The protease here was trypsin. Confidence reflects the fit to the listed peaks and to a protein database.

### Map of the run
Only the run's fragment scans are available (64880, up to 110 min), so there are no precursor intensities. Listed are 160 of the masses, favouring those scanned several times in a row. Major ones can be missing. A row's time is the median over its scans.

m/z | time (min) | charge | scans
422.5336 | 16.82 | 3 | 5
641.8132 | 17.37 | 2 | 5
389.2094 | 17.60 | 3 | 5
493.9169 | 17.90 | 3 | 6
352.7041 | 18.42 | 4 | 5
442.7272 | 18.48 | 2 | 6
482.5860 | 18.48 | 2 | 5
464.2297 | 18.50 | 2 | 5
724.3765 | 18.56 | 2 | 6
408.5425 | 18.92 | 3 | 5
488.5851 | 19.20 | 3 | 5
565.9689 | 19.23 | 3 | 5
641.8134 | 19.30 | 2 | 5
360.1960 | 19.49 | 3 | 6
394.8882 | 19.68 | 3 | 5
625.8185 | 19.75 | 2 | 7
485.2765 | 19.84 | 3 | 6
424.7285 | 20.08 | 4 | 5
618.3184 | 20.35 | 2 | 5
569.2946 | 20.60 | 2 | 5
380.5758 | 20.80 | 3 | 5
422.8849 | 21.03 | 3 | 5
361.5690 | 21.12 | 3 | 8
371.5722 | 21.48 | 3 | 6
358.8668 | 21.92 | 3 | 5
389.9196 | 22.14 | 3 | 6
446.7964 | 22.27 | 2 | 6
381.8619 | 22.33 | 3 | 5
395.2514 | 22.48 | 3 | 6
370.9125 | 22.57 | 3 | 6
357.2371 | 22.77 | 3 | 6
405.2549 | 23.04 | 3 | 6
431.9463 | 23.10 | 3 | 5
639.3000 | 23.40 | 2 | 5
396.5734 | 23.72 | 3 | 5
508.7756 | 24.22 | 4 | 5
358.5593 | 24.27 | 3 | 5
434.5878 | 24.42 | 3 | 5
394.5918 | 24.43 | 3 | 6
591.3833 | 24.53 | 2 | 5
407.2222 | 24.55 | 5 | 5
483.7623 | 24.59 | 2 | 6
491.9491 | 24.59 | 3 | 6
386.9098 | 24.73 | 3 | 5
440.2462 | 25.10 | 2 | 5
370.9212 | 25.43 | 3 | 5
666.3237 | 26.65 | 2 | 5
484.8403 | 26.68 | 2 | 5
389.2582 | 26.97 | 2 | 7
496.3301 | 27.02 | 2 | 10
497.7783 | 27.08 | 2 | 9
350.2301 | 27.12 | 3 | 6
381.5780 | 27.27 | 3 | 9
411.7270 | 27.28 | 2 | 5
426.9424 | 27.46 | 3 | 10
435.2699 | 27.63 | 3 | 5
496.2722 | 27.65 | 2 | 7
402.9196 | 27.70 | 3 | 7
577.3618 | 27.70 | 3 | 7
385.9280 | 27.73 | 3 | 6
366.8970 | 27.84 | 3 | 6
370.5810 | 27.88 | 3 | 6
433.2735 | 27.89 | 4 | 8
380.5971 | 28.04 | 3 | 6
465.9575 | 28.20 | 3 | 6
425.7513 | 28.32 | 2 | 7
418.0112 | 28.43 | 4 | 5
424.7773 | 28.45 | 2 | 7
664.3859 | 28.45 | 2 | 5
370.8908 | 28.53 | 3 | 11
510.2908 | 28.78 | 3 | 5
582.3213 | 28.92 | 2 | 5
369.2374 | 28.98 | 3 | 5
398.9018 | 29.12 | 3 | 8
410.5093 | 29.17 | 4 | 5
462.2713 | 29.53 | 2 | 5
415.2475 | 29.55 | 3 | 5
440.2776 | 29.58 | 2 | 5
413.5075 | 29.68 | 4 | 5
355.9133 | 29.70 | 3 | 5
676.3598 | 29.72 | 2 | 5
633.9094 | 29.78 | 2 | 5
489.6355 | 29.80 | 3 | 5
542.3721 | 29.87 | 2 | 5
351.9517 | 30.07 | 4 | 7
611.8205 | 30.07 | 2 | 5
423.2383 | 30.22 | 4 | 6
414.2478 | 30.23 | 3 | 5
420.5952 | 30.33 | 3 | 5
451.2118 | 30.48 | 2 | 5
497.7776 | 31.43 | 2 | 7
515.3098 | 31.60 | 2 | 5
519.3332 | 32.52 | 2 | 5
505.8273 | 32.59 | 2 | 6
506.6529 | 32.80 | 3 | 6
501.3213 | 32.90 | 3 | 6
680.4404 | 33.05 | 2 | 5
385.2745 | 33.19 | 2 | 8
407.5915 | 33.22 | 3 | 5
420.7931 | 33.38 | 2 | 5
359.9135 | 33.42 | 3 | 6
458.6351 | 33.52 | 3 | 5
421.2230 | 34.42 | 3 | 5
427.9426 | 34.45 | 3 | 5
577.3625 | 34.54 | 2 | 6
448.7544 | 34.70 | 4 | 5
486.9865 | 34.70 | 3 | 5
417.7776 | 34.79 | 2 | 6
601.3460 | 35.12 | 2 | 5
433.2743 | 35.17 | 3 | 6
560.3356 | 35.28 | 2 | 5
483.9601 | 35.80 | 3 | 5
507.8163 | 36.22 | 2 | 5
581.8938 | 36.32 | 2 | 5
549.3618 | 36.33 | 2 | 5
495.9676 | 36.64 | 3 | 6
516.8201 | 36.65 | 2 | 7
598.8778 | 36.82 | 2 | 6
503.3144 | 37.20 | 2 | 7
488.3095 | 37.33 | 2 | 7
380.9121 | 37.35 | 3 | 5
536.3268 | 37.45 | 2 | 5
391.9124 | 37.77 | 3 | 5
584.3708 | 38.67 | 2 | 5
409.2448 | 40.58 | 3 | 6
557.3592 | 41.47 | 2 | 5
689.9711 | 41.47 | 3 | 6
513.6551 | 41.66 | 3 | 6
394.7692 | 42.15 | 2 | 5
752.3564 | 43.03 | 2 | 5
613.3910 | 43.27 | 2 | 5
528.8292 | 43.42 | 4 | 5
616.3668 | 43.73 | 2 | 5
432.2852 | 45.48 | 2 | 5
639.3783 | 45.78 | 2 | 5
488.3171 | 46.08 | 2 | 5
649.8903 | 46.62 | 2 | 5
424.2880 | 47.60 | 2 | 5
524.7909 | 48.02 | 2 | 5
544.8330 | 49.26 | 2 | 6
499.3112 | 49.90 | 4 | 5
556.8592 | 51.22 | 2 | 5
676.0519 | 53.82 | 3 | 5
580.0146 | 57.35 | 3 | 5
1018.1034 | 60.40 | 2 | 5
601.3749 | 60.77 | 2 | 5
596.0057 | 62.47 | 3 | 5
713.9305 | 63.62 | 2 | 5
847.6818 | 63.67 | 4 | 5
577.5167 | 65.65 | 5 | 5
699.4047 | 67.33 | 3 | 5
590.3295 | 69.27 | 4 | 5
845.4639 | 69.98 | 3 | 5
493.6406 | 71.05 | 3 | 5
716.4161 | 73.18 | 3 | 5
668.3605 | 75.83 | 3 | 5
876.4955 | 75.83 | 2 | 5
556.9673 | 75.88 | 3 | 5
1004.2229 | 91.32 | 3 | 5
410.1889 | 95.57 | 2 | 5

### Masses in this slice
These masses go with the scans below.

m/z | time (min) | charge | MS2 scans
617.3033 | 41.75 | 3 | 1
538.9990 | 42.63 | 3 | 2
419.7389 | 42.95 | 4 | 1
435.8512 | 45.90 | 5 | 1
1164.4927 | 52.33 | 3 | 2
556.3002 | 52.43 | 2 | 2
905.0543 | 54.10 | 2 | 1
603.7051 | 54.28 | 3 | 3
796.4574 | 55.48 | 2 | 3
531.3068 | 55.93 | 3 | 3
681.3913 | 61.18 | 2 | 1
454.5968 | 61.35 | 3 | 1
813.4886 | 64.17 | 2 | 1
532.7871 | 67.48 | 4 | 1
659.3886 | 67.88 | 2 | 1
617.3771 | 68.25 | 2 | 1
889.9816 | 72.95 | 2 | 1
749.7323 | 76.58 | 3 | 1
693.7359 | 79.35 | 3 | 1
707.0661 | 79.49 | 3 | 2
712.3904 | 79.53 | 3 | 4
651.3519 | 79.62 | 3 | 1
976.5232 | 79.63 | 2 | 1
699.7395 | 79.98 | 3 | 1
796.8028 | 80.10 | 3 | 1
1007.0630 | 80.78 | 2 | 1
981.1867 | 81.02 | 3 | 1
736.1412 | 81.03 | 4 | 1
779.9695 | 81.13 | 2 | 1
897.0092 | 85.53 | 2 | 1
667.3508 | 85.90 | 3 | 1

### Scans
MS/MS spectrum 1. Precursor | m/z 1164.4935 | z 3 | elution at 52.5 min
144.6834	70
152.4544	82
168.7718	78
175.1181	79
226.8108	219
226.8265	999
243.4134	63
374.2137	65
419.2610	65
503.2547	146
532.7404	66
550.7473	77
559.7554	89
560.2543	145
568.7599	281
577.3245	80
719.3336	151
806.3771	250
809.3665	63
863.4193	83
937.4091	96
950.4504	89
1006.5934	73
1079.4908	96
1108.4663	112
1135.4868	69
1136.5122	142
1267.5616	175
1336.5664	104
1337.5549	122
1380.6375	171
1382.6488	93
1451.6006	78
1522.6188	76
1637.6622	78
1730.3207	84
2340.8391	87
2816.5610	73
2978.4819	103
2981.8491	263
Peptide: (tmtpro)-NASNDGSEGMLGAGTGMDAN(deam)GGNGNMSSEEQAR - 70%; alternatively (tmtpro)-NASNDGSEGMLGAGTGMDANGGN(deam)GNMSSEEQAR - 25%
Positional isomers that this scan does not fully resolve.
Matched peaks for the leading candidate:
144.6834	70	none
152.4544	82	none
168.7718	78	none
175.1181	79	y1
226.8108	219	none
226.8265	999	none
243.4134	63	none
374.2137	65	y3
419.2610	65	b1
503.2547	146	y4
532.7404	66	none
550.7473	77	none
559.7554	89	none
560.2543	145	none
568.7599	281	none
577.3245	80	b3
719.3336	151	y6
806.3771	250	y7
809.3665	63	none
863.4193	83	b6
937.4091	96	y8
950.4504	89	b7
1006.5934	73	none
1079.4908	96	b8
1108.4663	112	y10
1135.4868	69	none
1136.5122	142	b9
1267.5616	175	b10
1336.5664	104	y13
1337.5549	122	none
1380.6375	171	b11
1382.6488	93	none
1451.6006	78	y14
1522.6188	76	y15
1637.6622	78	y16
1730.3207	84	none
2340.8391	87	none
2816.5610	73	none
2978.4819	103	none
2981.8491	263	none

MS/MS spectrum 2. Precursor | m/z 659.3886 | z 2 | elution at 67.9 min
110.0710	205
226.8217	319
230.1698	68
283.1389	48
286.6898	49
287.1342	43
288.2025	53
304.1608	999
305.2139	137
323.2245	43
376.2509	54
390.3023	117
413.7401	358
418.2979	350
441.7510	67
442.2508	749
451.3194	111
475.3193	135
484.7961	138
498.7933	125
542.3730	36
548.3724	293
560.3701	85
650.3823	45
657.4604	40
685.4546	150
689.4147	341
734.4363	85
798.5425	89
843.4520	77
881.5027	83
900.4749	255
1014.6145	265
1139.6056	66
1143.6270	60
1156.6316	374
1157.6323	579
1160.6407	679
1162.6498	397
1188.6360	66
Peptide: (tmtpro)-IGPLLTDER - 99%
Matched peaks:
110.0710	205	none
226.8217	319	none
230.1698	68	none
283.1389	48	none
286.6898	49	none
287.1342	43	y2-NH3
288.2025	53	none
304.1608	999	y2
305.2139	137	tag ion
323.2245	43	none
376.2509	54	none
390.3023	117	a1
413.7401	358	none
418.2979	350	b1
441.7510	67	none
442.2508	749	none
451.3194	111	none
475.3193	135	b2
484.7961	138	none
498.7933	125	none
542.3730	36	none
548.3724	293	none
560.3701	85	none
650.3823	45	precursor-H2O++
657.4604	40	a4
685.4546	150	b4
689.4147	341	none
734.4363	85	none
798.5425	89	b5
843.4520	77	y7
881.5027	83	none
900.4749	255	y8
1014.6145	265	b7
1139.6056	66	none
1143.6270	60	none
1156.6316	374	none
1157.6323	579	none
1160.6407	679	none
1162.6498	397	none
1188.6360	66	none
Likely interfering peptide: (tmtpro)-ALAEHGIVFGEPK(tmtpro) (3+, m/z 659.39): y1 451.3194, y2 548.3724, b3 560.3701, b4 689.4147, y4 734.4363, y5 881.5027

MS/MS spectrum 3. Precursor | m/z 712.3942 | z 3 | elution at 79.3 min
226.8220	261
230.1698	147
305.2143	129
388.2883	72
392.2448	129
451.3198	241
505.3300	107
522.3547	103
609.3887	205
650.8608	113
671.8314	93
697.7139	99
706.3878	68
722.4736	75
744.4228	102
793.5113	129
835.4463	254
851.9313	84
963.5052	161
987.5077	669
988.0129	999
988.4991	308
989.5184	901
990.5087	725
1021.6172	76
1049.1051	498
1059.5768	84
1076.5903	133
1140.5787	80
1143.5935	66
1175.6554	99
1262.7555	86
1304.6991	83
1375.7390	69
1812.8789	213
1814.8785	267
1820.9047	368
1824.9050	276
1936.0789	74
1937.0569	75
Peptide: (tmtpro)-SLTNDQIVEALSAK(tmtpro), carrying a potassium ion in place of a proton (+37.956 Da) at an undetermined site - 90%
Matched peaks:
226.8220	261	none
230.1698	147	none
305.2143	129	tag ion
388.2883	72	none
392.2448	129	b1
451.3198	241	y1
505.3300	107	b2
522.3547	103	y2
609.3887	205	y3
650.8608	113	y9++
671.8314	93	none
697.7139	99	none
706.3878	68	precursor-H2O+++
722.4736	75	y4
744.4228	102	none
793.5113	129	y5
835.4463	254	b5
851.9313	84	none
963.5052	161	b6
987.5077	669	none
988.0129	999	none
988.4991	308	none
989.5184	901	none
990.5087	725	none
1021.6172	76	none
1049.1051	498	none
1059.5768	84	y7
1076.5903	133	b7
1140.5787	80	none
1143.5935	66	none
1175.6554	99	b8
1262.7555	86	none
1304.6991	83	none
1375.7390	69	none
1812.8789	213	none
1814.8785	267	none
1820.9047	368	none
1824.9050	276	none
1936.0789	74	none
1937.0569	75	none

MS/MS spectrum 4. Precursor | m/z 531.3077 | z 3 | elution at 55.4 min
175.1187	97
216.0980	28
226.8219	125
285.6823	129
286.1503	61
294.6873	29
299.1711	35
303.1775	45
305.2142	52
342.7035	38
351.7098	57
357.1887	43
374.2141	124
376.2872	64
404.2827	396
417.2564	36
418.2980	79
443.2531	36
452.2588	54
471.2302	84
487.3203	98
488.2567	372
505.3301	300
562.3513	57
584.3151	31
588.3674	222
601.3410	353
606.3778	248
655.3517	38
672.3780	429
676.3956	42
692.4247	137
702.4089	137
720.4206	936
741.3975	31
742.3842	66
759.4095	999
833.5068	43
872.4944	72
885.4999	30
Peptide: (tmtpro)-VTTNISALNAQR - 50%; alternatively (tmtpro)-VTTNISAINAQR - 50%
These differ only by I and L, which have the same mass.
Matched peaks for the leading candidate:
175.1187	97	y1
216.0980	28	int TN
226.8219	125	none
285.6823	129	none
286.1503	61	y2-NH3
294.6873	29	none
299.1711	35	int ALN
303.1775	45	y2
305.2142	52	tag ion
342.7035	38	none
351.7098	57	none
357.1887	43	y3-NH3
374.2141	124	y3
376.2872	64	a1
404.2827	396	b1
417.2564	36	none
418.2980	79	none
443.2531	36	none
452.2588	54	none
471.2302	84	y4-NH3
487.3203	98	b2-H2O
488.2567	372	y4
505.3301	300	b2
562.3513	57	none
584.3151	31	y5-NH3
588.3674	222	b3-H2O
601.3410	353	y5
606.3778	248	b3
655.3517	38	y6-NH3
672.3780	429	y6
676.3956	42	none
692.4247	137	a4
702.4089	137	b4-H2O
720.4206	936	b4
741.3975	31	y7-H2O
742.3842	66	y7-NH3
759.4095	999	y7
833.5068	43	b5
872.4944	72	y8
885.4999	30	none

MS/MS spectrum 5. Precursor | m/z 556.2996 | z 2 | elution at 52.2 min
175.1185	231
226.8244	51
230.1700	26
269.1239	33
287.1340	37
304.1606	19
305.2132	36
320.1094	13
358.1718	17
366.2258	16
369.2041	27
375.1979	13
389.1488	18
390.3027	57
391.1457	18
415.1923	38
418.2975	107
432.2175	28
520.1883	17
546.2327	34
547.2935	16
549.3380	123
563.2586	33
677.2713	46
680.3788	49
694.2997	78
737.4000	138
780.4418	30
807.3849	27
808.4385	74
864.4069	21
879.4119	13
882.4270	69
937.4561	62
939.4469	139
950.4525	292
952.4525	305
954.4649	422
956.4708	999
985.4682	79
Peptide: (tmtpro)-IMMGAER - 99%
Matched peaks:
175.1185	231	y1
226.8244	51	none
230.1700	26	none
269.1239	33	none
287.1340	37	y2-NH3
304.1606	19	y2
305.2132	36	tag ion
320.1094	13	int MMG
358.1718	17	y3-NH3
366.2258	16	none
369.2041	27	none
375.1979	13	y3
389.1488	18	int MGAE
390.3027	57	a1
391.1457	18	int MMGA
415.1923	38	y4-NH3
418.2975	107	b1
432.2175	28	y4
520.1883	17	none
546.2327	34	y5-NH3
547.2935	16	precursor-H2O++
549.3380	123	b2
563.2586	33	y5
677.2713	46	y6-NH3
680.3788	49	b3
694.2997	78	y6
737.4000	138	b4
780.4418	30	a5
807.3849	27	none
808.4385	74	b5
864.4069	21	none
879.4119	13	none
882.4270	69	none
937.4561	62	none
939.4469	139	none
950.4525	292	none
952.4525	305	none
954.4649	422	none
956.4708	999	none
985.4682	79	none

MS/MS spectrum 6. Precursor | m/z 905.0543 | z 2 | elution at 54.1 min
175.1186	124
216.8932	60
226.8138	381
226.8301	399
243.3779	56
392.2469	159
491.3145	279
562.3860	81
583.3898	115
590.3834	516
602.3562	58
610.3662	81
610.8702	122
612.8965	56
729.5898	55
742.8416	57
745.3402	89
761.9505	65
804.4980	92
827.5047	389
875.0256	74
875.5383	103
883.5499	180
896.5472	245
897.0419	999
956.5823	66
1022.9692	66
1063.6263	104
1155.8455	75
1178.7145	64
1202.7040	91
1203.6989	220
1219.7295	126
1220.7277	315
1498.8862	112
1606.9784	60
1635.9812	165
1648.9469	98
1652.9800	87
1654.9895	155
Peptide: (tmtpro)-SVVPPATNRPVVLR - 90%
Matched peaks:
175.1186	124	y1
216.8932	60	none
226.8138	381	none
226.8301	399	none
243.3779	56	none
392.2469	159	b1
491.3145	279	b2
562.3860	81	a3
583.3898	115	y5
590.3834	516	b3
602.3562	58	none
610.3662	81	y11++
610.8702	122	y11++ M+1
612.8965	56	none
729.5898	55	none
742.8416	57	none
745.3402	89	none
761.9505	65	none
804.4980	92	none
827.5047	389	none
875.0256	74	none
875.5383	103	none
883.5499	180	none
896.5472	245	precursor-NH3++
897.0419	999	none
956.5823	66	b7
1022.9692	66	none
1063.6263	104	none
1155.8455	75	none
1178.7145	64	none
1202.7040	91	y11-NH3
1203.6989	220	none
1219.7295	126	y11
1220.7277	315	none
1498.8862	112	none
1606.9784	60	none
1635.9812	165	none
1648.9469	98	none
1652.9800	87	none
1654.9895	155	none

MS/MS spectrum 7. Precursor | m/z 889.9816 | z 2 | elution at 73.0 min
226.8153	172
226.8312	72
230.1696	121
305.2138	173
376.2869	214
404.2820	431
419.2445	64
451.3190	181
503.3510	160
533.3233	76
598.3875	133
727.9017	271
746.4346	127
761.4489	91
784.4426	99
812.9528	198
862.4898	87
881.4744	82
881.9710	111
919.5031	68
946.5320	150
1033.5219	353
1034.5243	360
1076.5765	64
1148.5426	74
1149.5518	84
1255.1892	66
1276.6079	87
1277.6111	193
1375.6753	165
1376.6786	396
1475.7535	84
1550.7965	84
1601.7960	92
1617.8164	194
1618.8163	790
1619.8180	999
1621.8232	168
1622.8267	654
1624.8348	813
Peptide: (tmtpro)-VVQDNQSWVLMR - 90%
Matched peaks:
226.8153	172	none
226.8312	72	none
230.1696	121	none
305.2138	173	tag ion
376.2869	214	a1
404.2820	431	b1
419.2445	64	y3
451.3190	181	none
503.3510	160	b2
533.3233	76	none
598.3875	133	none
727.9017	271	none
746.4346	127	b4
761.4489	91	none
784.4426	99	none
812.9528	198	none
862.4898	87	none
881.4744	82	none
881.9710	111	none
919.5031	68	none
946.5320	150	none
1033.5219	353	y8
1034.5243	360	y8 M+1
1076.5765	64	none
1148.5426	74	y9
1149.5518	84	y9 M+1
1255.1892	66	none
1276.6079	87	y10
1277.6111	193	none
1375.6753	165	y11
1376.6786	396	none
1475.7535	84	none
1550.7965	84	none
1601.7960	92	none
1617.8164	194	none
1618.8163	790	none
1619.8180	999	none
1621.8232	168	none
1622.8267	654	none
1624.8348	813	none

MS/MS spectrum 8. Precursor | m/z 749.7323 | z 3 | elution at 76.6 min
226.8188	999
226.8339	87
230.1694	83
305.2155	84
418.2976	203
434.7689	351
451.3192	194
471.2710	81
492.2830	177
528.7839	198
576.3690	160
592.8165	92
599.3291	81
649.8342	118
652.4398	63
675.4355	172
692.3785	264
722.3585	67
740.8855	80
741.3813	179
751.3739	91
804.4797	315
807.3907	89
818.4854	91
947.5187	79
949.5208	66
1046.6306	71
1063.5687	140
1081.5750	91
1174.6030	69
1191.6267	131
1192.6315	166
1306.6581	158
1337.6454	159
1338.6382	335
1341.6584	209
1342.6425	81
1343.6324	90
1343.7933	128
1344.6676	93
Peptide: (tmtpro)-ISAVEHDQNMAFIQALR - 99%
Matched peaks:
226.8188	999	none
226.8339	87	none
230.1694	83	none
305.2155	84	tag ion
418.2976	203	b1
434.7689	351	none
451.3192	194	none
471.2710	81	b6++
492.2830	177	none
528.7839	198	b7++
576.3690	160	b3
592.8165	92	b8++
599.3291	81	none
649.8342	118	b9++
652.4398	63	none
675.4355	172	b4
692.3785	264	none
722.3585	67	y12++
740.8855	80	none
741.3813	179	none
751.3739	91	none
804.4797	315	b5
807.3907	89	none
818.4854	91	y7
947.5187	79	none
949.5208	66	y8
1046.6306	71	none
1063.5687	140	y9
1081.5750	91	none
1174.6030	69	y10-NH3
1191.6267	131	y10
1192.6315	166	y10 M+1
1306.6581	158	y11
1337.6454	159	none
1338.6382	335	none
1341.6584	209	none
1342.6425	81	none
1343.6324	90	none
1343.7933	128	none
1344.6676	93	none

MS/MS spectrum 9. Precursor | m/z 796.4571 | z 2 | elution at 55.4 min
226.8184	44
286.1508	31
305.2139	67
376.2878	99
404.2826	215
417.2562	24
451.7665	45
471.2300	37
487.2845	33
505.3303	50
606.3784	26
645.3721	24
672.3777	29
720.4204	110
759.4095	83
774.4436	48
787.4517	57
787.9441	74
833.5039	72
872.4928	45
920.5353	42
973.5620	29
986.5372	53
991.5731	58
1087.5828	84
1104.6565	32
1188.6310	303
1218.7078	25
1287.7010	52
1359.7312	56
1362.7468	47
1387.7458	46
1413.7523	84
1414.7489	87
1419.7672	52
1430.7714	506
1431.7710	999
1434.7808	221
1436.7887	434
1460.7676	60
Peptide: (tmtpro)-VTTNISALNAQR - 50%; alternatively (tmtpro)-VTTNISAINAQR - 50%
These differ only by I and L, which have the same mass.
Matched peaks for the leading candidate:
226.8184	44	none
286.1508	31	y2-NH3
305.2139	67	tag ion
376.2878	99	a1
404.2826	215	b1
417.2562	24	none
451.7665	45	none
471.2300	37	y4-NH3
487.2845	33	none
505.3303	50	b2
606.3784	26	b3
645.3721	24	none
672.3777	29	y6
720.4204	110	b4
759.4095	83	y7
774.4436	48	none
787.4517	57	precursor-H2O++
787.9441	74	precursor-NH3++
833.5039	72	b5
872.4928	45	y8
920.5353	42	b6
973.5620	29	b7-H2O
986.5372	53	y9
991.5731	58	b7
1087.5828	84	y10
1104.6565	32	b8
1188.6310	303	y11
1218.7078	25	b9
1287.7010	52	none
1359.7312	56	none
1362.7468	47	none
1387.7458	46	none
1413.7523	84	none
1414.7489	87	none
1419.7672	52	none
1430.7714	506	none
1431.7710	999	none
1434.7808	221	none
1436.7887	434	none
1460.7676	60	none

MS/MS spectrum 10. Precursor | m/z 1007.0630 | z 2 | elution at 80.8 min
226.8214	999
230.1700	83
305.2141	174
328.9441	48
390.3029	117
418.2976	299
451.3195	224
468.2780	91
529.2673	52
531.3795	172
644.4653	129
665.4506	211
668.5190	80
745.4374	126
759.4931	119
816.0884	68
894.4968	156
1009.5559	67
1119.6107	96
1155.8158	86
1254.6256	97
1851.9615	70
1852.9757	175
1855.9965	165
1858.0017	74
Peptide: (tmtpro)-ILLDNMDNDTLK(tmtpro) - 99%
Matched peaks:
226.8214	999	none
230.1700	83	none
305.2141	174	tag ion
328.9441	48	none
390.3029	117	a1
418.2976	299	b1
451.3195	224	y1
468.2780	91	none
529.2673	52	none
531.3795	172	b2
644.4653	129	b3
665.4506	211	y3
668.5190	80	none
745.4374	126	none
759.4931	119	b4
816.0884	68	none
894.4968	156	none
1009.5559	67	y6
1119.6107	96	b7
1155.8158	86	none
1254.6256	97	y8
1851.9615	70	none
1852.9757	175	none
1855.9965	165	none
1858.0017	74	none

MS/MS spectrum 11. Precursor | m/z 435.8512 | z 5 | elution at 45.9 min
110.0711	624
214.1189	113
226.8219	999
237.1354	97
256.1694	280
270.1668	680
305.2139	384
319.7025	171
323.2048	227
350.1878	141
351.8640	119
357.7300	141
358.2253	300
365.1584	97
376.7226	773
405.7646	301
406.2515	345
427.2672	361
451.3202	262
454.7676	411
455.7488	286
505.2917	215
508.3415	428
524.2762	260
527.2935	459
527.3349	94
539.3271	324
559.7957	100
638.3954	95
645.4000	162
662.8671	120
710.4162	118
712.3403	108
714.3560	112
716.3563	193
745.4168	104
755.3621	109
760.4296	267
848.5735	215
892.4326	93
Peptide: (tmtpro)-PHVNVGTIGHVDHGK(tmtpro) - 99%
Matched peaks:
110.0711	624	H immonium
214.1189	113	int VN
226.8219	999	none
237.1354	97	int HV
256.1694	280	none
270.1668	680	b2++
305.2139	384	tag ion
319.7025	171	b3++
323.2048	227	y3++
350.1878	141	none
351.8640	119	y7+++
357.7300	141	none
358.2253	300	none
365.1584	97	none
376.7226	773	b4++
405.7646	301	none
406.2515	345	none
427.2672	361	none
451.3202	262	y1
454.7676	411	b6++
455.7488	286	none
505.2917	215	b7++
508.3415	428	y2
524.2762	260	none
527.2935	459	y7++
527.3349	94	none
539.3271	324	b2
559.7957	100	none
638.3954	95	b3
645.4000	162	y3
662.8671	120	y10++
710.4162	118	none
712.3403	108	none
714.3560	112	none
716.3563	193	none
745.4168	104	none
755.3621	109	none
760.4296	267	y4
848.5735	215	none
892.4326	93	none

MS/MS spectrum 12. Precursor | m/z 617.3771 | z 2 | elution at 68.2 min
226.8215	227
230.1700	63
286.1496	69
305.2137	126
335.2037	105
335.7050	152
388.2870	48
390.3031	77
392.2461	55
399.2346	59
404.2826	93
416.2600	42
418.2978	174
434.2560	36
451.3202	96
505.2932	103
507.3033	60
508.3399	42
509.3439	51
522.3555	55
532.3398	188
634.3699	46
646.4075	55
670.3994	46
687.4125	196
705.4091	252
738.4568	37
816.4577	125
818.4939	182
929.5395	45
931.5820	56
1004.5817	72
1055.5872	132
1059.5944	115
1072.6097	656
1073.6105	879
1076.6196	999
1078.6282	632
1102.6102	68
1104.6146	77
Peptide: (tmtpro)-IESAILGAR - 99%
Matched peaks:
226.8215	227	none
230.1700	63	none
286.1496	69	y3-NH3
305.2137	126	tag ion
335.2037	105	y7-H2O++
335.7050	152	none
388.2870	48	none
390.3031	77	a1
392.2461	55	none
399.2346	59	y4-NH3
404.2826	93	none
416.2600	42	y4
418.2978	174	b1
434.2560	36	none
451.3202	96	none
505.2932	103	none
507.3033	60	none
508.3399	42	none
509.3439	51	none
522.3555	55	none
532.3398	188	none
634.3699	46	b3
646.4075	55	none
670.3994	46	none
687.4125	196	y7
705.4091	252	b4
738.4568	37	none
816.4577	125	y8
818.4939	182	b5
929.5395	45	none
931.5820	56	b6
1004.5817	72	none
1055.5872	132	none
1059.5944	115	none
1072.6097	656	none
1073.6105	879	none
1076.6196	999	none
1078.6282	632	none
1102.6102	68	none
1104.6146	77	none

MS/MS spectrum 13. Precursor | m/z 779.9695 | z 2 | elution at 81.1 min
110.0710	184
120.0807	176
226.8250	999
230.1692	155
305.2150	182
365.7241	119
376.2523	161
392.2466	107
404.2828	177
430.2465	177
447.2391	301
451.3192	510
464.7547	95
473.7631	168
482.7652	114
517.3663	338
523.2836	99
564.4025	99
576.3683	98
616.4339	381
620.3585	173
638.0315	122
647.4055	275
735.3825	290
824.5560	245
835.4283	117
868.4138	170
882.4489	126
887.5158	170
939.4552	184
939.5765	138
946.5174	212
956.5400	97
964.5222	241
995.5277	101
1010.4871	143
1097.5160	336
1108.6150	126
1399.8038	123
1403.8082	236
Peptide: (tmtpro)-SLDDFLIK(tmtpro) - 99%
Matched peaks:
110.0710	184	none
120.0807	176	F immonium
226.8250	999	none
230.1692	155	none
305.2150	182	tag ion
365.7241	119	none
376.2523	161	none
392.2466	107	b1
404.2828	177	none
430.2465	177	none
447.2391	301	none
451.3192	510	y1
464.7547	95	none
473.7631	168	none
482.7652	114	none
517.3663	338	none
523.2836	99	none
564.4025	99	y2
576.3683	98	none
616.4339	381	none
620.3585	173	b3
638.0315	122	none
647.4055	275	none
735.3825	290	b4
824.5560	245	y4
835.4283	117	none
868.4138	170	none
882.4489	126	b5
887.5158	170	none
939.4552	184	none
939.5765	138	y5
946.5174	212	none
956.5400	97	none
964.5222	241	none
995.5277	101	b6
1010.4871	143	none
1097.5160	336	none
1108.6150	126	b7
1399.8038	123	none
1403.8082	236	none

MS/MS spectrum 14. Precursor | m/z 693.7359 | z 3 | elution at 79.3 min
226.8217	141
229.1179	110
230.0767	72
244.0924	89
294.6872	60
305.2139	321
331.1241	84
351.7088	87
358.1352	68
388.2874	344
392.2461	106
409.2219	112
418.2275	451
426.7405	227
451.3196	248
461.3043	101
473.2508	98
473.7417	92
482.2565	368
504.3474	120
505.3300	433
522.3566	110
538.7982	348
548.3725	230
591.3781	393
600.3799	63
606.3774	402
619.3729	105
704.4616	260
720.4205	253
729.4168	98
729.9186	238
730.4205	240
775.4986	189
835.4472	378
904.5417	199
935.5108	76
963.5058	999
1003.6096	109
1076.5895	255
Against scan 3, this peptide measures about 55.97 Da lighter. Shared peaks include that scan's b1, b2, b5, b6, b7, y1 and y2. Moved by the same mass: scan 3's y7 to 1003.6096.
Peptide: (tmtpro)-SLTNDQIVEALS(-h2o)AK(tmtpro) - 85%
Matched peaks:
226.8217	141	none
229.1179	110	int VE
230.0767	72	int ND
244.0924	89	int DQ
294.6872	60	none
305.2139	321	tag ion
331.1241	84	int TND
351.7088	87	none
358.1352	68	int NDQ
388.2874	344	none
392.2461	106	b1
409.2219	112	none
418.2275	451	none
426.7405	227	none
451.3196	248	y1
461.3043	101	none
473.2508	98	none
473.7417	92	none
482.2565	368	none
504.3474	120	y2-H2O
505.3300	433	b2
522.3566	110	y2
538.7982	348	none
548.3725	230	none
591.3781	393	y3
600.3799	63	none
606.3774	402	b3
619.3729	105	none
704.4616	260	y4
720.4205	253	b4
729.4168	98	none
729.9186	238	none
730.4205	240	none
775.4986	189	y5
835.4472	378	b5
904.5417	199	y6
935.5108	76	a6
963.5058	999	b6
1003.6096	109	y7
1076.5895	255	b7

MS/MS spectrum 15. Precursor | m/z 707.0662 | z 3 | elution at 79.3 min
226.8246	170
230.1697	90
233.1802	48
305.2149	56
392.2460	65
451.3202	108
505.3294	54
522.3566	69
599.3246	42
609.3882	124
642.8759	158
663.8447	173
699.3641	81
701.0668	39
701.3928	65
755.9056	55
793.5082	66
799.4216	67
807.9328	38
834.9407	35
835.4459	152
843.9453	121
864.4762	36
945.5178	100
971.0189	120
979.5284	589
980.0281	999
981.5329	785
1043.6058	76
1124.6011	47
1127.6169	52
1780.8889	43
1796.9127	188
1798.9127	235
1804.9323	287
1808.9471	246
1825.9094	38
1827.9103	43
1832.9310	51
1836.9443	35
Against scan 3, this peptide measures about 15.98 Da lighter. Recurring here: that scan's b1, b2, b5, y1, y2, y3 and y5. Moved by the same mass, divided by the ion's charge: that scan's y7 to 1043.6058, y9++ to 642.8759.
Peptide: (tmtpro)-SLTNDQIVEALSAK(tmtpro), carrying a sodium ion in place of a proton (+21.982 Da) at an undetermined site - 90%
Matched peaks:
226.8246	170	none
230.1697	90	none
233.1802	48	none
305.2149	56	tag ion
392.2460	65	b1
451.3202	108	y1
505.3294	54	b2
522.3566	69	y2
599.3246	42	none
609.3882	124	y3
642.8759	158	y9++
663.8447	173	none
699.3641	81	none
701.0668	39	precursor-H2O+++
701.3928	65	precursor-NH3+++
755.9056	55	none
793.5082	66	y5
799.4216	67	y12-NH3++
807.9328	38	y12++
834.9407	35	none
835.4459	152	b5
843.9453	121	none
864.4762	36	y13++
945.5178	100	none
971.0189	120	none
979.5284	589	none
980.0281	999	none
981.5329	785	none
1043.6058	76	y7
1124.6011	47	none
1127.6169	52	none
1780.8889	43	none
1796.9127	188	none
1798.9127	235	none
1804.9323	287	none
1808.9471	246	none
1825.9094	38	none
1827.9103	43	none
1832.9310	51	none
1836.9443	35	none

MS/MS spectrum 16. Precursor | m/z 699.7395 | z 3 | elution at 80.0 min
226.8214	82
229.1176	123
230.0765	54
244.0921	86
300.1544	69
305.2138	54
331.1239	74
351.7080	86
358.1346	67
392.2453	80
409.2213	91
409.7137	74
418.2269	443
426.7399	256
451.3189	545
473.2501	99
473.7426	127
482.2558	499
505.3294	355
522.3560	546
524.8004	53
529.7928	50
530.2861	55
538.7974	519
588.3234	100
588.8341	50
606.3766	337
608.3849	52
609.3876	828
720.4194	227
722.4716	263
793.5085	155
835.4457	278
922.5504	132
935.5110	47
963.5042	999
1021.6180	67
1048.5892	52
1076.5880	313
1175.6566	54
Compared with scan 14, this peptide measures about 18.01 Da heavier. Recurring here: that scan's b2, b3, b4, b5, b6, b7, y1 and y2. Shifted by that mass: that scan's y3 to 609.3876, y4 to 722.4716, y5 to 793.5085, y6 to 922.5504, y7 to 1021.6180.
Peptide: (tmtpro)-SLTNDQIVEALSAK(tmtpro) - 99%
Matched peaks:
226.8214	82	none
229.1176	123	int VE
230.0765	54	int ND
244.0921	86	int DQ
300.1544	69	int VEA
305.2138	54	tag ion
331.1239	74	int TND
351.7080	86	none
358.1346	67	int NDQ
392.2453	80	b1
409.2213	91	none
409.7137	74	none
418.2269	443	none
426.7399	256	none
451.3189	545	y1
473.2501	99	none
473.7426	127	none
482.2558	499	none
505.3294	355	b2
522.3560	546	y2
524.8004	53	none
529.7928	50	none
530.2861	55	none
538.7974	519	none
588.3234	100	none
588.8341	50	none
606.3766	337	b3
608.3849	52	none
609.3876	828	y3
720.4194	227	b4
722.4716	263	y4
793.5085	155	y5
835.4457	278	b5
922.5504	132	y6
935.5110	47	a6
963.5042	999	b6
1021.6180	67	y7
1048.5892	52	a7
1076.5880	313	b7
1175.6566	54	b8

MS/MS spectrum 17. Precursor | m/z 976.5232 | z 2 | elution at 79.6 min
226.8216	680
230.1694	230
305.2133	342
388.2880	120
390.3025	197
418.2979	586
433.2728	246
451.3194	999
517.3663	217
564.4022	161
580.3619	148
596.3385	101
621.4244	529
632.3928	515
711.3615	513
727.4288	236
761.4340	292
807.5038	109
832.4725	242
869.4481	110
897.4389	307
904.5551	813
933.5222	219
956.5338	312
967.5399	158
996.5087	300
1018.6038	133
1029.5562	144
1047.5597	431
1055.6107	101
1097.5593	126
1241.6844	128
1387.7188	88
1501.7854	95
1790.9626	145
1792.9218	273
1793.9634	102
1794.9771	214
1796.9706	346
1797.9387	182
Peptide: (tmtpro)-QYDWVTQFEK(tmtpro) - 99%
Matched peaks:
226.8216	680	none
230.1694	230	none
305.2133	342	tag ion
388.2880	120	none
390.3025	197	none
418.2979	586	none
433.2728	246	b1
451.3194	999	y1
517.3663	217	none
564.4022	161	none
580.3619	148	y2
596.3385	101	b2
621.4244	529	none
632.3928	515	none
711.3615	513	b3
727.4288	236	y3
761.4340	292	none
807.5038	109	none
832.4725	242	none
869.4481	110	a4
897.4389	307	b4
904.5551	813	none
933.5222	219	none
956.5338	312	y5
967.5399	158	none
996.5087	300	b5
1018.6038	133	none
1029.5562	144	none
1047.5597	431	none
1055.6107	101	y6
1097.5593	126	b6
1241.6844	128	y7
1387.7188	88	none
1501.7854	95	none
1790.9626	145	none
1792.9218	273	none
1793.9634	102	none
1794.9771	214	none
1796.9706	346	none
1797.9387	182	none
Likely interfering peptide: (tmtpro)-IVDEATNPWGIK(tmtpro) (2+, m/z 976.06): b2 517.3663, y2 564.4022, y3 621.4244, b3 632.3928, b4 761.4340, y4 807.5038, b5 832.4725, y5 904.5551, b6 933.5222, y6 1018.6038, b7 1047.5597, b10 1387.7188

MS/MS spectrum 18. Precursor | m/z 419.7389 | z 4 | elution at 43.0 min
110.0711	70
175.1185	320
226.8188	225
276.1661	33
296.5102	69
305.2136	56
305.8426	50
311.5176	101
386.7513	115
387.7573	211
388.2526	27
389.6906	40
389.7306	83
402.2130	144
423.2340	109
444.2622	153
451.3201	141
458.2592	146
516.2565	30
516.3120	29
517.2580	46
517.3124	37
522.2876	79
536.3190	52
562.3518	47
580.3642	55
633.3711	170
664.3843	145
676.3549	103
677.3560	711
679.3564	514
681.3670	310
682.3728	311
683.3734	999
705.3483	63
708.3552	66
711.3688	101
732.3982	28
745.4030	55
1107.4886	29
Peptide: (tmtpro)-GRYPHQPLFTR - 99%
Matched peaks:
110.0711	70	H immonium
175.1185	320	y1
226.8188	225	none
276.1661	33	y2
296.5102	69	none
305.2136	56	tag ion
305.8426	50	b5+++
311.5176	101	none
386.7513	115	none
387.7573	211	none
388.2526	27	none
389.6906	40	none
389.7306	83	b4++
402.2130	144	none
423.2340	109	y3
444.2622	153	none
451.3201	141	none
458.2592	146	b5++
516.2565	30	none
516.3120	29	none
517.2580	46	none
517.3124	37	none
522.2876	79	b6++
536.3190	52	y4
562.3518	47	none
580.3642	55	none
633.3711	170	y5
664.3843	145	none
676.3549	103	none
677.3560	711	none
679.3564	514	none
681.3670	310	none
682.3728	311	none
683.3734	999	none
705.3483	63	none
708.3552	66	none
711.3688	101	none
732.3982	28	none
745.4030	55	none
1107.4886	29	none

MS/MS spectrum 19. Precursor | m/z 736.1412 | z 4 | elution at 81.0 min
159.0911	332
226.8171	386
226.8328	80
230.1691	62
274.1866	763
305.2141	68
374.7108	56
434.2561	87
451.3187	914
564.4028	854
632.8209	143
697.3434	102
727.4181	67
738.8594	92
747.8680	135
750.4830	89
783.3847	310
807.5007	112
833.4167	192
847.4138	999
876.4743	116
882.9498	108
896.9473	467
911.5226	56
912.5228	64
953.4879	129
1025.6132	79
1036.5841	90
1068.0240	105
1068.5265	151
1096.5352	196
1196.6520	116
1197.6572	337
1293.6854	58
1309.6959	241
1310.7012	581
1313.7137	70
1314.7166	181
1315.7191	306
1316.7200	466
Peptide: (tmtpro)-AGYWNRPDETAQVLNDGWLK(tmtpro) - 99%
Matched peaks:
159.0911	332	W immonium
226.8171	386	none
226.8328	80	none
230.1691	62	none
274.1866	763	none
305.2141	68	tag ion
374.7108	56	none
434.2561	87	none
451.3187	914	y1
564.4028	854	y2
632.8209	143	b8++
697.3434	102	b9++
727.4181	67	none
738.8594	92	b10-H2O++
747.8680	135	b10++
750.4830	89	y3
783.3847	310	b11++
807.5007	112	y4
833.4167	192	none
847.4138	999	b12++
876.4743	116	none
882.9498	108	none
896.9473	467	b13++
911.5226	56	none
912.5228	64	none
953.4879	129	b14++
1025.6132	79	none
1036.5841	90	none
1068.0240	105	b16++
1068.5265	151	b16++ M+1
1096.5352	196	b17++
1196.6520	116	none
1197.6572	337	none
1293.6854	58	none
1309.6959	241	none
1310.7012	581	none
1313.7137	70	none
1314.7166	181	none
1315.7191	306	none
1316.7200	466	none

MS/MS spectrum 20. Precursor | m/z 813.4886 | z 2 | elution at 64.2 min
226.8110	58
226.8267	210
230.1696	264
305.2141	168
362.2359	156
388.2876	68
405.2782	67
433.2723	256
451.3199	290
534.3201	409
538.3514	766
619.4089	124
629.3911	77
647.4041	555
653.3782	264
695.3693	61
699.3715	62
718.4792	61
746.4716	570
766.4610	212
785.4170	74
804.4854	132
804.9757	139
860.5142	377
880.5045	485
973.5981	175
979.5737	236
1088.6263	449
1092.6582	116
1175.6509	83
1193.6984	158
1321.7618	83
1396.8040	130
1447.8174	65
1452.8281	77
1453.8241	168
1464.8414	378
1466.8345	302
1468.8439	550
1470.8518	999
Peptide: (tmtpro)-GATLVNLDSK(tmtpro) - 99%
Matched peaks:
226.8110	58	none
226.8267	210	none
230.1696	264	none
305.2141	168	tag ion
362.2359	156	b1
388.2876	68	none
405.2782	67	a2
433.2723	256	b2
451.3199	290	y1
534.3201	409	b3
538.3514	766	y2
619.4089	124	a4
629.3911	77	b4-H2O
647.4041	555	b4
653.3782	264	y3
695.3693	61	none
699.3715	62	none
718.4792	61	a5
746.4716	570	b5
766.4610	212	y4
785.4170	74	none
804.4854	132	precursor-H2O++
804.9757	139	precursor-NH3++
860.5142	377	b6
880.5045	485	y5
973.5981	175	b7
979.5737	236	y6
1088.6263	449	b8
1092.6582	116	y7
1175.6509	83	b9
1193.6984	158	y8
1321.7618	83	none
1396.8040	130	none
1447.8174	65	none
1452.8281	77	none
1453.8241	168	none
1464.8414	378	none
1466.8345	302	none
1468.8439	550	none
1470.8518	999	none

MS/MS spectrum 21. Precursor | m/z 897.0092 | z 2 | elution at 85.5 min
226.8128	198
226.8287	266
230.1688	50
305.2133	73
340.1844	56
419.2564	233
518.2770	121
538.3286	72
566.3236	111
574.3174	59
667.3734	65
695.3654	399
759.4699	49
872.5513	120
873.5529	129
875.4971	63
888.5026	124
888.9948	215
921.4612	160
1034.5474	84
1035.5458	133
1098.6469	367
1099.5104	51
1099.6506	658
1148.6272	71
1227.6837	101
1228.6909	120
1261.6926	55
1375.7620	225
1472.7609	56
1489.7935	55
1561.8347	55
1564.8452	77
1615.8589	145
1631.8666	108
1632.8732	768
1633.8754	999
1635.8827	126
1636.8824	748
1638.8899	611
Peptide: (tmtpro)-NFEPELILSTAVR - 90%
Matched peaks:
226.8128	198	none
226.8287	266	none
230.1688	50	none
305.2133	73	tag ion
340.1844	56	int PEL
419.2564	233	b1
518.2770	121	none
538.3286	72	a2
566.3236	111	b2
574.3174	59	none
667.3734	65	a3
695.3654	399	b3
759.4699	49	y7
872.5513	120	y8
873.5529	129	y8 M+1
875.4971	63	none
888.5026	124	none
888.9948	215	none
921.4612	160	b5
1034.5474	84	b6
1035.5458	133	none
1098.6469	367	y10
1099.5104	51	none
1099.6506	658	none
1148.6272	71	none
1227.6837	101	y11
1228.6909	120	y11 M+1
1261.6926	55	none
1375.7620	225	none
1472.7609	56	none
1489.7935	55	none
1561.8347	55	none
1564.8452	77	none
1615.8589	145	none
1631.8666	108	none
1632.8732	768	none
1633.8754	999	none
1635.8827	126	none
1636.8824	748	none
1638.8899	611	none

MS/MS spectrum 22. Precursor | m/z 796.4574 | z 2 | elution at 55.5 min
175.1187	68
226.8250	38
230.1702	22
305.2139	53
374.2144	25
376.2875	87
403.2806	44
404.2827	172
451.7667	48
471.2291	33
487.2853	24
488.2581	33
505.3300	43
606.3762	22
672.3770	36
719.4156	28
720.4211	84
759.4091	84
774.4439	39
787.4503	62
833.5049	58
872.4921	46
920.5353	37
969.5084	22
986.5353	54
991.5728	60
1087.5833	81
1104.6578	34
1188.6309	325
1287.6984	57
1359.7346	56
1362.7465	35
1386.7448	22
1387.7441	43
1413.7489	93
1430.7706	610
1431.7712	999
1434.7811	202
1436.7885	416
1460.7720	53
Peptide: (tmtpro)-VTTNISALNAQR - 50%; alternatively (tmtpro)-VTTNISAINAQR - 50%
These differ only by I and L, which have the same mass.
Matched peaks for the leading candidate:
175.1187	68	y1
226.8250	38	none
230.1702	22	none
305.2139	53	tag ion
374.2144	25	y3
376.2875	87	a1
403.2806	44	none
404.2827	172	b1
451.7667	48	none
471.2291	33	y4-NH3
487.2853	24	none
488.2581	33	y4
505.3300	43	b2
606.3762	22	b3
672.3770	36	y6
719.4156	28	none
720.4211	84	b4
759.4091	84	y7
774.4439	39	none
787.4503	62	precursor-H2O++
833.5049	58	b5
872.4921	46	y8
920.5353	37	b6
969.5084	22	y9-NH3
986.5353	54	y9
991.5728	60	b7
1087.5833	81	y10
1104.6578	34	b8
1188.6309	325	y11
1287.6984	57	none
1359.7346	56	none
1362.7465	35	none
1386.7448	22	none
1387.7441	43	none
1413.7489	93	none
1430.7706	610	none
1431.7712	999	none
1434.7811	202	none
1436.7885	416	none
1460.7720	53	none

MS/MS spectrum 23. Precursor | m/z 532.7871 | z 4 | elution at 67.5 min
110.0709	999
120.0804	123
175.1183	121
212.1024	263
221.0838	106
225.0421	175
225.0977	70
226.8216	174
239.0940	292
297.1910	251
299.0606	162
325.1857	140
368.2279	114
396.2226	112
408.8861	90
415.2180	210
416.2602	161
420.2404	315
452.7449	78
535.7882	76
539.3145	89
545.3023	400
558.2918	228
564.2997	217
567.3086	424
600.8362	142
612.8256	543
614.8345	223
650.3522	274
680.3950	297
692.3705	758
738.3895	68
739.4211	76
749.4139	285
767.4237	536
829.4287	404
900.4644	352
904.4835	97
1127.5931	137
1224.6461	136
Peptide: (tmtpro)-DFLSHPGGIAHFEQLR - 99%
Matched peaks:
110.0709	999	H immonium
120.0804	123	F immonium
175.1183	121	y1
212.1024	263	int PGG
221.0838	106	none
225.0421	175	none
225.0977	70	int SH
226.8216	174	none
239.0940	292	none
297.1910	251	none
299.0606	162	none
325.1857	140	int PGGI
368.2279	114	none
396.2226	112	int PGGIA
408.8861	90	y11+++
415.2180	210	y6++
416.2602	161	y3
420.2404	315	b1
452.7449	78	b5++
535.7882	76	y9++
539.3145	89	a2
545.3023	400	y4
558.2918	228	b8++
564.2997	217	y10++
567.3086	424	b2
600.8362	142	none
612.8256	543	y11++
614.8345	223	b9++
650.3522	274	b10++
680.3950	297	b3
692.3705	758	y5
738.3895	68	none
739.4211	76	none
749.4139	285	b4-H2O
767.4237	536	b4
829.4287	404	y6
900.4644	352	y7
904.4835	97	b5
1127.5931	137	y10
1224.6461	136	y11

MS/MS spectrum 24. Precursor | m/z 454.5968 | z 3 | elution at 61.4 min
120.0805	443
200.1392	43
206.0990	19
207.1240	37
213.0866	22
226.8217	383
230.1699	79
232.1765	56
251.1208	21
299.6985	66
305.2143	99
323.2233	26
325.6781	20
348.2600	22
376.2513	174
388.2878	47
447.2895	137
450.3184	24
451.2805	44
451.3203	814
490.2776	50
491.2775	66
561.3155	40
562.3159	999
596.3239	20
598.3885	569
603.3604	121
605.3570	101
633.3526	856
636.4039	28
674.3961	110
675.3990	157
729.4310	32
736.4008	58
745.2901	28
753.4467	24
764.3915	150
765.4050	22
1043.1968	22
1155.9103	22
Peptide: (tmtpro)-AADAMFK(tmtpro) - 99%
Matched peaks:
120.0805	443	F immonium
200.1392	43	none
206.0990	19	none
207.1240	37	none
213.0866	22	none
226.8217	383	none
230.1699	79	none
232.1765	56	none
251.1208	21	none
299.6985	66	y2++
305.2143	99	tag ion
323.2233	26	none
325.6781	20	none
348.2600	22	a1
376.2513	174	b1
388.2878	47	none
447.2895	137	b2
450.3184	24	none
451.2805	44	none
451.3203	814	y1
490.2776	50	none
491.2775	66	none
561.3155	40	none
562.3159	999	b3
596.3239	20	none
598.3885	569	y2
603.3604	121	none
605.3570	101	a4
633.3526	856	b4
636.4039	28	none
674.3961	110	none
675.3990	157	none
729.4310	32	y3
736.4008	58	a5
745.2901	28	none
753.4467	24	none
764.3915	150	b5
765.4050	22	none
1043.1968	22	none
1155.9103	22	none

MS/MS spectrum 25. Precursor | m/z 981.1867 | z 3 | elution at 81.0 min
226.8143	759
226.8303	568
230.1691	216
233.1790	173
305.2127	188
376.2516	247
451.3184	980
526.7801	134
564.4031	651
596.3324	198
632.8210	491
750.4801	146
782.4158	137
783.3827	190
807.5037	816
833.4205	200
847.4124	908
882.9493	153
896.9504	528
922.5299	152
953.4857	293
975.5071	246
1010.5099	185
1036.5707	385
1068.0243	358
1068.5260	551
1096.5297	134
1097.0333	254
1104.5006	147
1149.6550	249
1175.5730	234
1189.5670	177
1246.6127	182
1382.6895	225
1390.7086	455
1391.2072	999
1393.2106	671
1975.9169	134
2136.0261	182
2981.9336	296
Same neutral mass as scan 19, at another charge and at about the same time. Recurring here: scan 19's b13++, b14++, b16++, b17++, y1, y2, y3 and y4.
Peptide: (tmtpro)-AGYWNRPDETAQVLNDGWLK(tmtpro) - 99%
Matched peaks:
226.8143	759	none
226.8303	568	none
230.1691	216	none
233.1790	173	none
305.2127	188	tag ion
376.2516	247	b1
451.3184	980	y1
526.7801	134	b6++
564.4031	651	y2
596.3324	198	b3
632.8210	491	b8++
750.4801	146	y3
782.4158	137	b4
783.3827	190	b11++
807.5037	816	y4
833.4205	200	none
847.4124	908	b12++
882.9493	153	none
896.9504	528	b13++
922.5299	152	y5
953.4857	293	b14++
975.5071	246	precursor-NH3+++
1010.5099	185	b15++
1036.5707	385	y6
1068.0243	358	b16++
1068.5260	551	b16++ M+1
1096.5297	134	b17++
1097.0333	254	b17++ M+1
1104.5006	147	none
1149.6550	249	y7
1175.5730	234	none
1189.5670	177	b18++
1246.6127	182	b8-H2O
1382.6895	225	none
1390.7086	455	none
1391.2072	999	none
1393.2106	671	none
1975.9169	134	none
2136.0261	182	none
2981.9336	296	none

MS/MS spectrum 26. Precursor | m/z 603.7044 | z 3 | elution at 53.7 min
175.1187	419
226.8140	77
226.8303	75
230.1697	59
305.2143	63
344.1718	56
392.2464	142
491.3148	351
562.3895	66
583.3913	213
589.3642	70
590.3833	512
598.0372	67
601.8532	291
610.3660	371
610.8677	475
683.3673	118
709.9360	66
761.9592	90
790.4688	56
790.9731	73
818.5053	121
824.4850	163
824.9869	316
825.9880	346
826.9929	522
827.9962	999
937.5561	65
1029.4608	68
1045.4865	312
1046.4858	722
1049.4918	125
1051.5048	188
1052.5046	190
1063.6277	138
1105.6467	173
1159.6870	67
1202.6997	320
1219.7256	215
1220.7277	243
The same neutral mass as scan 6, in a different charge state and at about the same time. Recurring here: that scan's b1, b2, b3, y1, y5, y11 and y11++.
Peptide: (tmtpro)-SVVPPATNRPVVLR - 90%
Matched peaks:
175.1187	419	y1
226.8140	77	none
226.8303	75	none
230.1697	59	none
305.2143	63	tag ion
344.1718	56	none
392.2464	142	b1
491.3148	351	b2
562.3895	66	a3
583.3913	213	y5
589.3642	70	none
590.3833	512	b3
598.0372	67	none
601.8532	291	y11-NH3++
610.3660	371	y11++
610.8677	475	y11++ M+1
683.3673	118	none
709.9360	66	none
761.9592	90	none
790.4688	56	none
790.9731	73	none
818.5053	121	none
824.4850	163	none
824.9869	316	none
825.9880	346	none
826.9929	522	none
827.9962	999	none
937.5561	65	y8-NH3
1029.4608	68	none
1045.4865	312	none
1046.4858	722	none
1049.4918	125	none
1051.5048	188	none
1052.5046	190	none
1063.6277	138	none
1105.6467	173	y10-NH3
1159.6870	67	none
1202.6997	320	y11-NH3
1219.7256	215	y11
1220.7277	243	y11 M+1

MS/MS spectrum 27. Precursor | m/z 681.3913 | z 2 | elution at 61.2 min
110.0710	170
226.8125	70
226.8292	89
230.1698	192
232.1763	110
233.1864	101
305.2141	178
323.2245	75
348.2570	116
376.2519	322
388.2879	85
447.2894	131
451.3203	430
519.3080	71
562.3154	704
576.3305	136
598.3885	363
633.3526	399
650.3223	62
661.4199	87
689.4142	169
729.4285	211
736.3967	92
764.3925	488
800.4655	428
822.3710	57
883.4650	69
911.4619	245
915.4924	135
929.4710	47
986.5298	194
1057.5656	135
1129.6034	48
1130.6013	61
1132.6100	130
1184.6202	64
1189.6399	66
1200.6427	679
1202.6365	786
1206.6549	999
The same neutral mass as scan 24, in a different charge state and at about the same time. The peaks in common include that scan's b1, b2, b3, b4, b5, y1, y2 and y3.
Peptide: (tmtpro)-AADAMFK(tmtpro) - 99%
Matched peaks:
110.0710	170	none
226.8125	70	none
226.8292	89	none
230.1698	192	none
232.1763	110	none
233.1864	101	none
305.2141	178	tag ion
323.2245	75	none
348.2570	116	a1
376.2519	322	b1
388.2879	85	none
447.2894	131	b2
451.3203	430	y1
519.3080	71	none
562.3154	704	b3
576.3305	136	none
598.3885	363	y2
633.3526	399	b4
650.3223	62	none
661.4199	87	none
689.4142	169	none
729.4285	211	y3
736.3967	92	a5
764.3925	488	b5
800.4655	428	y4
822.3710	57	none
883.4650	69	a6
911.4619	245	b6
915.4924	135	y5
929.4710	47	none
986.5298	194	y6
1057.5656	135	none
1129.6034	48	none
1130.6013	61	none
1132.6100	130	none
1184.6202	64	none
1189.6399	66	none
1200.6427	679	none
1202.6365	786	none
1206.6549	999	none

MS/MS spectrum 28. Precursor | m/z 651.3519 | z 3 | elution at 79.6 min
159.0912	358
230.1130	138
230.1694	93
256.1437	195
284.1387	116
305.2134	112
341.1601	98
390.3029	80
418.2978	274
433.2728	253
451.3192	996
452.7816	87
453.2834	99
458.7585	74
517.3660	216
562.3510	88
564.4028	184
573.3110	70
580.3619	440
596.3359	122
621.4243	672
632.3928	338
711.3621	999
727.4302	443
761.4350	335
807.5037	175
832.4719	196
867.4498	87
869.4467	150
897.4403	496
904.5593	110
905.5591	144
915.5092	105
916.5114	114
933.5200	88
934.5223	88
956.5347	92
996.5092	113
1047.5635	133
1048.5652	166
The same neutral mass as scan 17, in a different charge state and at about the same time. The peaks in common include that scan's b2, b3, b4, b5, y1, y2, y3 and y5.
Peptide: (tmtpro)-QYDWVTQFEK(tmtpro) - 99%
Matched peaks:
159.0912	358	W immonium
230.1130	138	int TQ
230.1694	93	none
256.1437	195	none
284.1387	116	none
305.2134	112	tag ion
341.1601	98	none
390.3029	80	none
418.2978	274	none
433.2728	253	b1
451.3192	996	y1
452.7816	87	none
453.2834	99	none
458.7585	74	none
517.3660	216	none
562.3510	88	y2-H2O
564.4028	184	none
573.3110	70	none
580.3619	440	y2
596.3359	122	b2
621.4243	672	none
632.3928	338	none
711.3621	999	b3
727.4302	443	y3
761.4350	335	none
807.5037	175	none
832.4719	196	none
867.4498	87	none
869.4467	150	a4
897.4403	496	b4
904.5593	110	none
905.5591	144	none
915.5092	105	none
916.5114	114	none
933.5200	88	none
934.5223	88	none
956.5347	92	y5
996.5092	113	b5
1047.5635	133	none
1048.5652	166	none
Likely interfering peptide: (tmtpro)-IVDEATNPWGIK(tmtpro) (3+, m/z 651.04): b2 517.3660, y2 564.4028, y3 621.4243, b3 632.3928, b4 761.4350, y4 807.5037, b5 832.4719, y5 904.5593, b6 933.5200, b7 1047.5635

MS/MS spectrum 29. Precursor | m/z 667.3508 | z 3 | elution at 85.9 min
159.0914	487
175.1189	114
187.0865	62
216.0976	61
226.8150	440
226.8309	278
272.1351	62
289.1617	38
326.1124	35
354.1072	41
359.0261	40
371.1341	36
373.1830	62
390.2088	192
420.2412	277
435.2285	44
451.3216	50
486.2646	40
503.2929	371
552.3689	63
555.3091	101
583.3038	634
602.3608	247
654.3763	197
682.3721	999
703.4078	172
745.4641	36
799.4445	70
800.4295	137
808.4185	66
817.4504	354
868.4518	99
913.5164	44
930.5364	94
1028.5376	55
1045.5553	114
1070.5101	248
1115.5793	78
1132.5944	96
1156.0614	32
Peptide: (tmtpro)-DYVWSDLNTVLTNR - 99%
Matched peaks:
159.0914	487	W immonium
175.1189	114	y1
187.0865	62	none
216.0976	61	int NT
226.8150	440	none
226.8309	278	none
272.1351	62	y2-NH3
289.1617	38	y2
326.1124	35	none
354.1072	41	none
359.0261	40	none
371.1341	36	none
373.1830	62	y3-NH3
390.2088	192	y3
420.2412	277	b1
435.2285	44	none
451.3216	50	none
486.2646	40	y4-NH3
503.2929	371	y4
552.3689	63	none
555.3091	101	a2
583.3038	634	b2
602.3608	247	y5
654.3763	197	a3
682.3721	999	b3
703.4078	172	y6
745.4641	36	none
799.4445	70	y7-H2O
800.4295	137	y7-NH3
808.4185	66	none
817.4504	354	y7
868.4518	99	b4
913.5164	44	y8-NH3
930.5364	94	y8
1028.5376	55	y9-NH3
1045.5553	114	y9
1070.5101	248	b6
1115.5793	78	none
1132.5944	96	y10
1156.0614	32	none

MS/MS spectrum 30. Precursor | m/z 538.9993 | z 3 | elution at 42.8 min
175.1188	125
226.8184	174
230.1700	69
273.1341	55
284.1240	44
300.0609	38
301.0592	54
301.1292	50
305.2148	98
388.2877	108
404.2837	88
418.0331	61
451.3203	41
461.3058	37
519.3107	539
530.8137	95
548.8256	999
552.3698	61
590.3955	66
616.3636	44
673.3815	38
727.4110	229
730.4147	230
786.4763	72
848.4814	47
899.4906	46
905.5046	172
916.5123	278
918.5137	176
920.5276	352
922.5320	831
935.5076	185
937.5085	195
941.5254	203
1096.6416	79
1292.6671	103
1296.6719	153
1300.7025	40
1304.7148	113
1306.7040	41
Peptide: unassigned

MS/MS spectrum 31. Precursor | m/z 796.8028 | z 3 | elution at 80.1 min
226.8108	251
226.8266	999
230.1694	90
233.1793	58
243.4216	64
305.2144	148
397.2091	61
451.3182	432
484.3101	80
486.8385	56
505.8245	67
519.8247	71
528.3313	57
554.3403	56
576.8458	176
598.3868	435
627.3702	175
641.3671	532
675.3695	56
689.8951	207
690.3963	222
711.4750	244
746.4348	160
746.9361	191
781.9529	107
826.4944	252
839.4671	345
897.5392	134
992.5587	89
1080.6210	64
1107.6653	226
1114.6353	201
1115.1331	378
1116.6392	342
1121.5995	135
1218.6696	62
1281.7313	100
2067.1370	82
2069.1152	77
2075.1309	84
Peptide: (tmtpro)-TK(tmtpro)EANEPLADLFK(tmtpro) - 99%
Matched peaks:
226.8108	251	none
226.8266	999	none
230.1694	90	none
233.1793	58	none
243.4216	64	none
305.2144	148	tag ion
397.2091	61	int PLAD
451.3182	432	y1
484.3101	80	b3++
486.8385	56	none
505.8245	67	none
519.8247	71	b4++
528.3313	57	none
554.3403	56	y7++
576.8458	176	b5++
598.3868	435	y2
627.3702	175	none
641.3671	532	b6++
675.3695	56	none
689.8951	207	b7++
690.3963	222	b7++ M+1
711.4750	244	y3
746.4348	160	b8++
746.9361	191	b8++ M+1
781.9529	107	b9++
826.4944	252	y4
839.4671	345	b10++
897.5392	134	y5
992.5587	89	none
1080.6210	64	none
1107.6653	226	y7
1114.6353	201	none
1115.1331	378	none
1116.6392	342	none
1121.5995	135	none
1218.6696	62	none
1281.7313	100	b6
2067.1370	82	none
2069.1152	77	none
2075.1309	84	none

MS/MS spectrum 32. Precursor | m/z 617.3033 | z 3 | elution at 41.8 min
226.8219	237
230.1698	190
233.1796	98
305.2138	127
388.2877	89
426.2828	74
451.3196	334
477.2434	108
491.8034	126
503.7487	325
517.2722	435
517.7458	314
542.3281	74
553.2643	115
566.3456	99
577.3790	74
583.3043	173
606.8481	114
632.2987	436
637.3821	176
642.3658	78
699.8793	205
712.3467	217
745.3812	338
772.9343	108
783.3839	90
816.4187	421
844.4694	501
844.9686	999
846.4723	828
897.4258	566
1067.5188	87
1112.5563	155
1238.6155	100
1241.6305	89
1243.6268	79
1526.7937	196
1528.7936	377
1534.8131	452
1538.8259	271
Peptide: (tmtpro)-YDEAGGHAIN(deam)NIDR - 98%
Matched peaks:
226.8219	237	none
230.1698	190	none
233.1796	98	none
305.2138	127	tag ion
388.2877	89	none
426.2828	74	none
451.3196	334	none
477.2434	108	y8++
491.8034	126	none
503.7487	325	none
517.2722	435	y4
517.7458	314	b7++
542.3281	74	none
553.2643	115	b8++
566.3456	99	none
577.3790	74	none
583.3043	173	b2
606.8481	114	none
632.2987	436	y5
637.3821	176	none
642.3658	78	none
699.8793	205	none
712.3467	217	b3
745.3812	338	y6
772.9343	108	none
783.3839	90	b4
816.4187	421	y7
844.4694	501	none
844.9686	999	none
846.4723	828	none
897.4258	566	b6
1067.5188	87	y10
1112.5563	155	none
1238.6155	100	none
1241.6305	89	none
1243.6268	79	none
1526.7937	196	none
1528.7936	377	none
1534.8131	452	none
1538.8259	271	none

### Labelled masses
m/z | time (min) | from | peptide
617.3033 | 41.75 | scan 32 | (tmtpro)-YDEAGGHAIN(deam)NIDR
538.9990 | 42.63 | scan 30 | not assigned
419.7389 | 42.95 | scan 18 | (tmtpro)-GRYPHQPLFTR
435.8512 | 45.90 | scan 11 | (tmtpro)-PHVNVGTIGHVDHGK(tmtpro)
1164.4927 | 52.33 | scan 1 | (tmtpro)-NASNDGSEGMLGAGTGMDAN(deam)GGNGNMSSEEQAR (site uncertain)
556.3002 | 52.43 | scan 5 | (tmtpro)-IMMGAER
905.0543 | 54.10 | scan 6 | (tmtpro)-SVVPPATNRPVVLR
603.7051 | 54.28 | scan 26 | (tmtpro)-SVVPPATNRPVVLR
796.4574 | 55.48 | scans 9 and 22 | (tmtpro)-VTTNISALNAQR (I or L uncertain)
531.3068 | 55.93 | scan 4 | (tmtpro)-VTTNISALNAQR (I or L uncertain)
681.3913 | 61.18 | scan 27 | (tmtpro)-AADAMFK(tmtpro)
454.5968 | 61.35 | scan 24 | (tmtpro)-AADAMFK(tmtpro)
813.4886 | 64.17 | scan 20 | (tmtpro)-GATLVNLDSK(tmtpro)
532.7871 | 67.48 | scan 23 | (tmtpro)-DFLSHPGGIAHFEQLR
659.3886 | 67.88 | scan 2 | (tmtpro)-IGPLLTDER
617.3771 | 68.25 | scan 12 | (tmtpro)-IESAILGAR
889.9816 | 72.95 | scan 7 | (tmtpro)-VVQDNQSWVLMR
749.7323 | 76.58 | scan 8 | (tmtpro)-ISAVEHDQNMAFIQALR
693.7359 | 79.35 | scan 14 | (tmtpro)-SLTNDQIVEALS(-h2o)AK(tmtpro)
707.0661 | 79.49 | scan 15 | (tmtpro)-SLTNDQIVEALSAK(tmtpro) + a sodium ion in place of a proton (+21.982 Da) (site open)
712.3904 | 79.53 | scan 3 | (tmtpro)-SLTNDQIVEALSAK(tmtpro) with a potassium ion in place of a proton (+37.956 Da) (unlocalised)
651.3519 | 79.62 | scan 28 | (tmtpro)-QYDWVTQFEK(tmtpro)
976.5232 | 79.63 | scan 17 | (tmtpro)-QYDWVTQFEK(tmtpro)
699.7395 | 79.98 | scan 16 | (tmtpro)-SLTNDQIVEALSAK(tmtpro)
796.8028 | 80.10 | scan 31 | (tmtpro)-TK(tmtpro)EANEPLADLFK(tmtpro)
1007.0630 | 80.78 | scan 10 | (tmtpro)-ILLDNMDNDTLK(tmtpro)
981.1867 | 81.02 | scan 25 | (tmtpro)-AGYWNRPDETAQVLNDGWLK(tmtpro)
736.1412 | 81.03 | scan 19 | (tmtpro)-AGYWNRPDETAQVLNDGWLK(tmtpro)
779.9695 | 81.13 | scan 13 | (tmtpro)-SLDDFLIK(tmtpro)
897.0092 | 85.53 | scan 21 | (tmtpro)-NFEPELILSTAVR
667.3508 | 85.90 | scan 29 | (tmtpro)-DYVWSDLNTVLTNR